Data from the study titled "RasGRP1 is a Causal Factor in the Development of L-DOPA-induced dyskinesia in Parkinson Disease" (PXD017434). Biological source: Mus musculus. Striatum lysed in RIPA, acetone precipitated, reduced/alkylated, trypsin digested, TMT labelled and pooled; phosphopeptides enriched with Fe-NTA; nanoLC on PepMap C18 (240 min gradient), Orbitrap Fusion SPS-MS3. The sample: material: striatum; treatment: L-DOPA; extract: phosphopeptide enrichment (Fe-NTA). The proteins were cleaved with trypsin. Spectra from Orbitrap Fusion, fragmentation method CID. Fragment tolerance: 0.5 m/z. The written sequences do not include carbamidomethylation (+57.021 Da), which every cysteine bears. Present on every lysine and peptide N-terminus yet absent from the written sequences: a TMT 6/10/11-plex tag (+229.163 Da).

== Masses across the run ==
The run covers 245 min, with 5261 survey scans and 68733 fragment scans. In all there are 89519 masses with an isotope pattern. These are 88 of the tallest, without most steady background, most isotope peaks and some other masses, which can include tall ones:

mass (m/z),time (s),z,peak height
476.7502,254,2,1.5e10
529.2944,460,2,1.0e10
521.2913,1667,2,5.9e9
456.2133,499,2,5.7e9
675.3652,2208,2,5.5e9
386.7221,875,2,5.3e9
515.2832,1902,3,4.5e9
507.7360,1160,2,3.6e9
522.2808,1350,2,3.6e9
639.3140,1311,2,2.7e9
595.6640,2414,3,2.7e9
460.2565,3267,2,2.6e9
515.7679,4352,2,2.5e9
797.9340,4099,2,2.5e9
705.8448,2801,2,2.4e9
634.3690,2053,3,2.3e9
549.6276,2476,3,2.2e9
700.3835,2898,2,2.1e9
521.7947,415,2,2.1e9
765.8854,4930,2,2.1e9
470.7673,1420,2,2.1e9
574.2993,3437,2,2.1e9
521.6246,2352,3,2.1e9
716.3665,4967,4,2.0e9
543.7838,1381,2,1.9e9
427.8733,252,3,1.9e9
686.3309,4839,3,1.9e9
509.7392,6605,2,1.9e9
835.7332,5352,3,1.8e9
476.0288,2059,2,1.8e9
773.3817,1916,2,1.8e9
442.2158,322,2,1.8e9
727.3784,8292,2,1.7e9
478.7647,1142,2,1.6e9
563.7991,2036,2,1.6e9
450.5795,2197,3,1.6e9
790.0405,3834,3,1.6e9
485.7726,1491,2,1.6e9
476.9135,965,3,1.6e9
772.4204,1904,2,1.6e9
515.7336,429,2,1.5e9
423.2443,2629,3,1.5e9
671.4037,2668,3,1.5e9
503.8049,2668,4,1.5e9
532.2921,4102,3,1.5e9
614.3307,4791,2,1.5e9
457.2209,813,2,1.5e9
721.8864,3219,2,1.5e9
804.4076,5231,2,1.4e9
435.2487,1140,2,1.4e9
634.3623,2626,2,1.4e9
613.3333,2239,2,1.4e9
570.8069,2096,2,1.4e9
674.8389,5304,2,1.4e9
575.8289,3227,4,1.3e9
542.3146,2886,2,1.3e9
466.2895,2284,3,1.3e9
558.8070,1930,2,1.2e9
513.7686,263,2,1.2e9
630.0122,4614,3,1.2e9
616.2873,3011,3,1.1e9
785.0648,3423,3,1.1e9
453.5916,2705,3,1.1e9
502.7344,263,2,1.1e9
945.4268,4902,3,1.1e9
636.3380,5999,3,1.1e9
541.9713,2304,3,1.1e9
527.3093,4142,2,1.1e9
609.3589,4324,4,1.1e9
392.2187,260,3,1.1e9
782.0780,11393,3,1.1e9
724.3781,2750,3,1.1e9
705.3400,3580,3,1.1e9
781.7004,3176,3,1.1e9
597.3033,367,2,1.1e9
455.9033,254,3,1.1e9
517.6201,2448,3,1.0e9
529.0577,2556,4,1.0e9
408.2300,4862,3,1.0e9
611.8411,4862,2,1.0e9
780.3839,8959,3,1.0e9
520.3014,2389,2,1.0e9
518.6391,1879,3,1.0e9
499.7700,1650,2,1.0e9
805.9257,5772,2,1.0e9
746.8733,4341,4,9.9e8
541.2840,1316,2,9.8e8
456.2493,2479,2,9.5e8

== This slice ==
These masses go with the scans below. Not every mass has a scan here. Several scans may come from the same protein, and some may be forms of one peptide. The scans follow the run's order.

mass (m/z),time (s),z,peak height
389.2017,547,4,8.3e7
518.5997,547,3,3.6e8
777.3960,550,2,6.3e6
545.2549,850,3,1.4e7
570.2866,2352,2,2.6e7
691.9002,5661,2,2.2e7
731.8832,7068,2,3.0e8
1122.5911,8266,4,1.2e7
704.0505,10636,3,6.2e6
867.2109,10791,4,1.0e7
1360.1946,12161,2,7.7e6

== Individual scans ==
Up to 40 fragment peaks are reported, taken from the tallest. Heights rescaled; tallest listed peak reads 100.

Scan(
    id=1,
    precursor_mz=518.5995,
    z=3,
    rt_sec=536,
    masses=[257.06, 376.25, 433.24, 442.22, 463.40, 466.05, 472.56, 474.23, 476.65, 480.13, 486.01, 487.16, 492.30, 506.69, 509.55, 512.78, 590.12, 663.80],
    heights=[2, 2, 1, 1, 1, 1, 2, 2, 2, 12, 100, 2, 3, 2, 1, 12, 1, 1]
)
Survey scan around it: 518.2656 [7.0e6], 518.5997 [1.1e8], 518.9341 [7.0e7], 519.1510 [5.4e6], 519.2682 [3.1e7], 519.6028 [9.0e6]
Best candidate: RGSGS[Phospho]ESAHK 0.45 / RGS[Phospho]GSESAHK 0.35 / RGSGSES[Phospho]AHK 0.15
Peak labels, taking the likeliest candidate: none

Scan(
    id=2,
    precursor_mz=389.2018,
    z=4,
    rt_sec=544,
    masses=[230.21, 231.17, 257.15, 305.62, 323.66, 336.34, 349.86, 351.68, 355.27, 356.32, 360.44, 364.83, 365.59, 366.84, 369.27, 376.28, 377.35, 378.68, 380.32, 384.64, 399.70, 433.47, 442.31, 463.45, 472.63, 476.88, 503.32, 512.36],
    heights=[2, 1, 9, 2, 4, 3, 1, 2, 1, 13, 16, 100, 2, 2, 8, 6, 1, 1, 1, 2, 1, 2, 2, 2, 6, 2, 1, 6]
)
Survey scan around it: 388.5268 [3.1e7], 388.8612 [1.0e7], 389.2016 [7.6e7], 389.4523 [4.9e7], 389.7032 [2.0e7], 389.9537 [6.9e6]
Best candidate: RGS[Phospho]GSESAHK 0.80 / RGSGS[Phospho]ESAHK 0.15
Peak labels, taking the likeliest candidate:
257.15 → y2 2+ or b3-H3PO4 2+
336.34 → y4 2+
364.83 → precursor-H3PO4 4+
376.28 → y1
377.35 → y1 isotope

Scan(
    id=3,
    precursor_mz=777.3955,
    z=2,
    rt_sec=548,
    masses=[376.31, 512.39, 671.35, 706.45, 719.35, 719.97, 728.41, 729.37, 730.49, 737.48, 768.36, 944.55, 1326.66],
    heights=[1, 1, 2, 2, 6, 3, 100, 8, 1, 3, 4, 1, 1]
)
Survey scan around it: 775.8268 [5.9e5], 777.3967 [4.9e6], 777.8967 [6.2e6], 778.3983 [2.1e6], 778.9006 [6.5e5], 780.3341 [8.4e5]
Best candidate: RGS[Phospho]GSESAHK 0.90
Peak labels:
376.31 → y1
512.39 → b3-H3PO4
671.35 → y4
728.41 → precursor-H3PO4 2+
737.48 → b5-NH3
768.36 → precursor-H2O 2+
944.55 → y7

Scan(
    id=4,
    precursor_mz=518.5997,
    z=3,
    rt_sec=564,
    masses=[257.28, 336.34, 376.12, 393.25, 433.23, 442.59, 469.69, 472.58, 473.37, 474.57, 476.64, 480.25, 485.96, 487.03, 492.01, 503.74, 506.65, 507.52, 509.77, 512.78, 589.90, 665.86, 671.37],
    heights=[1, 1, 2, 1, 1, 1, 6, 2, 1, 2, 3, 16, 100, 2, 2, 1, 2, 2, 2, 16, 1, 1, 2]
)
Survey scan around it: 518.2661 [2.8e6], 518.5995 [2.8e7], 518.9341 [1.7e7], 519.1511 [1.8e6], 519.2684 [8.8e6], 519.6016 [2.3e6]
Best candidate: RGS[Phospho]GSESAHK 0.55 / RGSGS[Phospho]ESAHK 0.40
Peak labels, taking the likeliest candidate:
376.12 → y1
476.64 → b7-H2O 2+

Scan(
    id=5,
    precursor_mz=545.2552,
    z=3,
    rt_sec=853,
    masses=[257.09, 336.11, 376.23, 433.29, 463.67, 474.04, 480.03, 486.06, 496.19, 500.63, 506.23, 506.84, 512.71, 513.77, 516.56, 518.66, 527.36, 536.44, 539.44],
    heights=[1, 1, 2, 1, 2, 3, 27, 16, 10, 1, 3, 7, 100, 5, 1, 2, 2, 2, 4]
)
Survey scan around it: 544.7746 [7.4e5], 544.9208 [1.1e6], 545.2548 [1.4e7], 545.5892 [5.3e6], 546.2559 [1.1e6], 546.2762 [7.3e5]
Best candidate: RGS[Phospho]GS[Phospho]ESAHK 0.75 / RGS[Phospho]GSES[Phospho]AHK 0.10 / another sequence or form 0.15
Peak labels, taking the likeliest candidate:
376.23 → y1
496.19 → y2-NH3
539.44 → precursor-H2O 3+

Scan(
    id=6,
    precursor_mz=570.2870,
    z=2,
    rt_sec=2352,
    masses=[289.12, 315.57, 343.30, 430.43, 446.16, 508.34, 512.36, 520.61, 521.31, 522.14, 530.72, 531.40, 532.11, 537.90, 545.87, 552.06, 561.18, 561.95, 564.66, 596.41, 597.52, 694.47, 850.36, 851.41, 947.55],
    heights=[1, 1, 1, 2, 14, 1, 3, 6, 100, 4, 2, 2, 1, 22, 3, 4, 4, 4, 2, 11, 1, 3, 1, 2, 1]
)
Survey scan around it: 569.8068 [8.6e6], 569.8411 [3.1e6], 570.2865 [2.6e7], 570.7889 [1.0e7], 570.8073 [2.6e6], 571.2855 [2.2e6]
Best candidate: LSPS[Phospho]PSSR 0.35 / another sequence or form 0.65
Peak labels:
446.16 → y4
521.31 → precursor-H3PO4 2+
561.18 → precursor-H2O 2+
596.41 → b4-H3PO4
597.52 → b4-H3PO4 isotope
694.47 → b4

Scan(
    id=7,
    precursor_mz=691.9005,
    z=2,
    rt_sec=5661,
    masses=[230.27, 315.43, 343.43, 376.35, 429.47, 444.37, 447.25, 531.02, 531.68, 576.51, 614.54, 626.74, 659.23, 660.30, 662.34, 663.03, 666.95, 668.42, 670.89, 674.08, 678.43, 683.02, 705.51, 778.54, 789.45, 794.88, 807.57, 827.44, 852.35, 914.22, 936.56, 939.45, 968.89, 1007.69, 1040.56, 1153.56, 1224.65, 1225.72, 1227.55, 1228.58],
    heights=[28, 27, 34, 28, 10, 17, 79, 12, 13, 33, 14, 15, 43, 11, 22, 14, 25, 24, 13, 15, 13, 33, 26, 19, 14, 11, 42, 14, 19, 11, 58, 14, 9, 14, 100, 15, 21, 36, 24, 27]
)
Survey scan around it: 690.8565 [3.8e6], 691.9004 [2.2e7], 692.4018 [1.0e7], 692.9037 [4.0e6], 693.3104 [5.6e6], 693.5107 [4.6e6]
Best candidate: ITSFEEAK 0.99
Peak labels:
315.43 → a1
343.43 → b1
376.35 → y1
429.47 → y2-H2O
444.37 → b2
447.25 → y2
576.51 → y3
678.43 → b4
683.02 → precursor-H2O 2+
705.51 → y4
789.45 → b5-H2O
807.57 → b5
852.35 → y5
936.56 → b6
939.45 → y6
1007.69 → b7
1040.56 → y7

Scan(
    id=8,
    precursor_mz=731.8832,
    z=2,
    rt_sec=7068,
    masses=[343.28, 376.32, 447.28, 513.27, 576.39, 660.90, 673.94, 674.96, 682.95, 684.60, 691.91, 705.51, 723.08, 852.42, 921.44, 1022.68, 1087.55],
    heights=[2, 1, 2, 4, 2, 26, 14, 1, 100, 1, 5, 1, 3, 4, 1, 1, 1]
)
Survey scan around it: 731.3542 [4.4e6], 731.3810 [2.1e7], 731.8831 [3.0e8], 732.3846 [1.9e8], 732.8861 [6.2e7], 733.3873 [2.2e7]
Compared with scan 7, the neutral mass is about 79.97 Da heavier. Recurring here: scan 7's b1, y1, y2, y3 and y5. Shifted by that mass: that scan's b7 to 1087.55.
Best candidate: ITS[Phospho]FEEAK 0.80 / IT[Phospho]SFEEAK 0.15
Peak labels, taking the likeliest candidate:
343.28 → b1
376.32 → y1
447.28 → y2
513.27 → b3-H3PO4
576.39 → y3
682.95 → precursor-H3PO4 2+
723.08 → precursor-H2O 2+
852.42 → y5
921.44 → y6-H3PO4
1022.68 → y7-H3PO4
1087.55 → b7

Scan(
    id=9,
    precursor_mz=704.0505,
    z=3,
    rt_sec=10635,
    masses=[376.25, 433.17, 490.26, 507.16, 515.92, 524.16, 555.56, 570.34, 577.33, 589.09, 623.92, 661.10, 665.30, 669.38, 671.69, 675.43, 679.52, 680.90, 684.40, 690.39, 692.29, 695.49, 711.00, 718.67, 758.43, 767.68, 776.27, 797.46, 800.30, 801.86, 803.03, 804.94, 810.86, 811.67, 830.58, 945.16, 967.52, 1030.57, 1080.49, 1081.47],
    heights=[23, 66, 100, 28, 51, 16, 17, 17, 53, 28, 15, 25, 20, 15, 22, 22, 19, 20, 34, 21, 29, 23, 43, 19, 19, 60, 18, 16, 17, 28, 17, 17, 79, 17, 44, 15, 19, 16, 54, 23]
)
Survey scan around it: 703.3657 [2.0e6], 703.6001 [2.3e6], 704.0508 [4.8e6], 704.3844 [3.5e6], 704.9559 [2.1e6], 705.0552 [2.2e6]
Best candidate: GLT[Phospho]PTGMLPSGVLSGGK 0.70 / GLTPT[Phospho]GMLPSGVLSGGK 0.20
Peak labels, taking the likeliest candidate:
376.25 → y1
433.17 → y2
490.26 → y3
515.92 → y9 2+
577.33 → y4
623.92 → b10-H2O 2+
671.69 → precursor-H3PO4 3+
690.39 → y5
711.00 → b12 2+
718.67 → b13-H3PO4 2+
758.43 → b13-H2O 2+
767.68 → b13 2+
801.86 → b14-H2O 2+
810.86 → b14 2+
830.58 → b15-H2O 2+
967.52 → b7
1030.57 → y9
1080.49 → b8
1081.47 → b8 isotope

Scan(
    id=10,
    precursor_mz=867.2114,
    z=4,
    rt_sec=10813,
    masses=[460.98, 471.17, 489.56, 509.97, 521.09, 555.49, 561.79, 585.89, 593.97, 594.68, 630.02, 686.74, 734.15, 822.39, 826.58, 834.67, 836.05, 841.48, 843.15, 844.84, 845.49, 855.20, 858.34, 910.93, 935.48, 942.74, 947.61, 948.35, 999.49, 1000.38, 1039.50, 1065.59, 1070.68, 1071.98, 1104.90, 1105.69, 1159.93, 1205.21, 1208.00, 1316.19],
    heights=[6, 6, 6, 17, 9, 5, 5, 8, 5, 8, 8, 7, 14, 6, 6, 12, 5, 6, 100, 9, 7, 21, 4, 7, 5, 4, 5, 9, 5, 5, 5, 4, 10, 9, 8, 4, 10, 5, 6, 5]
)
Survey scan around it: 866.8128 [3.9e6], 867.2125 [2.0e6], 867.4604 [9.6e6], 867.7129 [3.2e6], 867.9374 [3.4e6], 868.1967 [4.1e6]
Best candidate: QTLQSATVEAIEADEAIKGFS[Phospho]PQHK 0.75 / QTLQSAT[Phospho]VEAIEADEAIKGFSPQHK 0.05 / another sequence or form 0.20
Peak labels, taking the likeliest candidate:
630.02 → b10 2+
734.15 → y8 2+
843.15 → precursor-H3PO4 4+
858.34 → b6
948.35 → y12 2+
1104.90 → y15 2+
1208.00 → b19 2+
1316.19 → b21-H3PO4 2+

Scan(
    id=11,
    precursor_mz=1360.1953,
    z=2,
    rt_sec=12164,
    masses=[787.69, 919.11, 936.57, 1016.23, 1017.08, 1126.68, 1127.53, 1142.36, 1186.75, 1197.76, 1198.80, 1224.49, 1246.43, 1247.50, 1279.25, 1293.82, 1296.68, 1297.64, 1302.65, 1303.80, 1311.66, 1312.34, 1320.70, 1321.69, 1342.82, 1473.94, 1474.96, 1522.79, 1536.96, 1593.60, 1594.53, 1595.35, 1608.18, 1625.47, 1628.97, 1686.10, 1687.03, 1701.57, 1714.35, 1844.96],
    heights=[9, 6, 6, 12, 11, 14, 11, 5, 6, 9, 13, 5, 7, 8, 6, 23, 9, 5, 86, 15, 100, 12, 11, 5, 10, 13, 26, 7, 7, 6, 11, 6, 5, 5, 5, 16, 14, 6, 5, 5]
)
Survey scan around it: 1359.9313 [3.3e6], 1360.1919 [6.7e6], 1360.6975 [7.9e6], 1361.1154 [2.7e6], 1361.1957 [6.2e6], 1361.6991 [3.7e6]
Best candidate: ASTFCGT[Phospho]PDYIAPEILQGLK 0.35 / AS[Phospho]TFCGTPDYIAPEILQGLK 0.30 / AST[Phospho]FCGTPDYIAPEILQGLK 0.20
Peak labels, taking the likeliest candidate:
787.69 → y5
936.57 → b7-H3PO4
1016.23 → b7-H2O
1126.68 → y8
1127.53 → y8 isotope
1197.76 → y9
1246.43 → b9
1293.82 → y10-NH3
1473.94 → y11
1522.79 → b11
1593.60 → b12
1686.10 → y13
1687.03 → y13 isotope

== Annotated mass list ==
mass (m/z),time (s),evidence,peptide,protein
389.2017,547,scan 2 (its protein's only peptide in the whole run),RGS[Phospho]GSESAHK (site uncertain),Rgs7bp (rests on one peptide)
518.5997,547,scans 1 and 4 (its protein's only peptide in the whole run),RGS[Phospho]GSESAHK (site uncertain),Rgs7bp (rests on one peptide)
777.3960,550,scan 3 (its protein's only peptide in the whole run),RGS[Phospho]GSESAHK,Rgs7bp (rests on one peptide)
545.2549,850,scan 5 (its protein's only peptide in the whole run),RGS[Phospho]GS[Phospho]ESAHK (site uncertain),Rgs7bp (rests on one peptide)
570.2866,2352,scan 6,LSPS[Phospho]PSSR (only a guess),-
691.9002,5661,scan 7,ITSFEEAK,Ppp3ca
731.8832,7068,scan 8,ITS[Phospho]FEEAK (site uncertain),Ppp3ca
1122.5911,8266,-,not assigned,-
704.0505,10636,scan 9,GLT[Phospho]PTGMLPSGVLSGGK (site uncertain),Ppp3ca
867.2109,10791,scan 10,QTLQSATVEAIEADEAIKGFS[Phospho]PQHK (site uncertain),Ppp3ca
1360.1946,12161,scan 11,ASTFCGT[Phospho]PDYIAPEILQGLK (site uncertain),Prkcd

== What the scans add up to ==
- Scans 7, 8, 9 and 10: 3 peptides of Protein phosphatase 3 catalytic subunit alpha (Ppp3ca, P63328). These scans cover residues 425-474 of its 521 residues.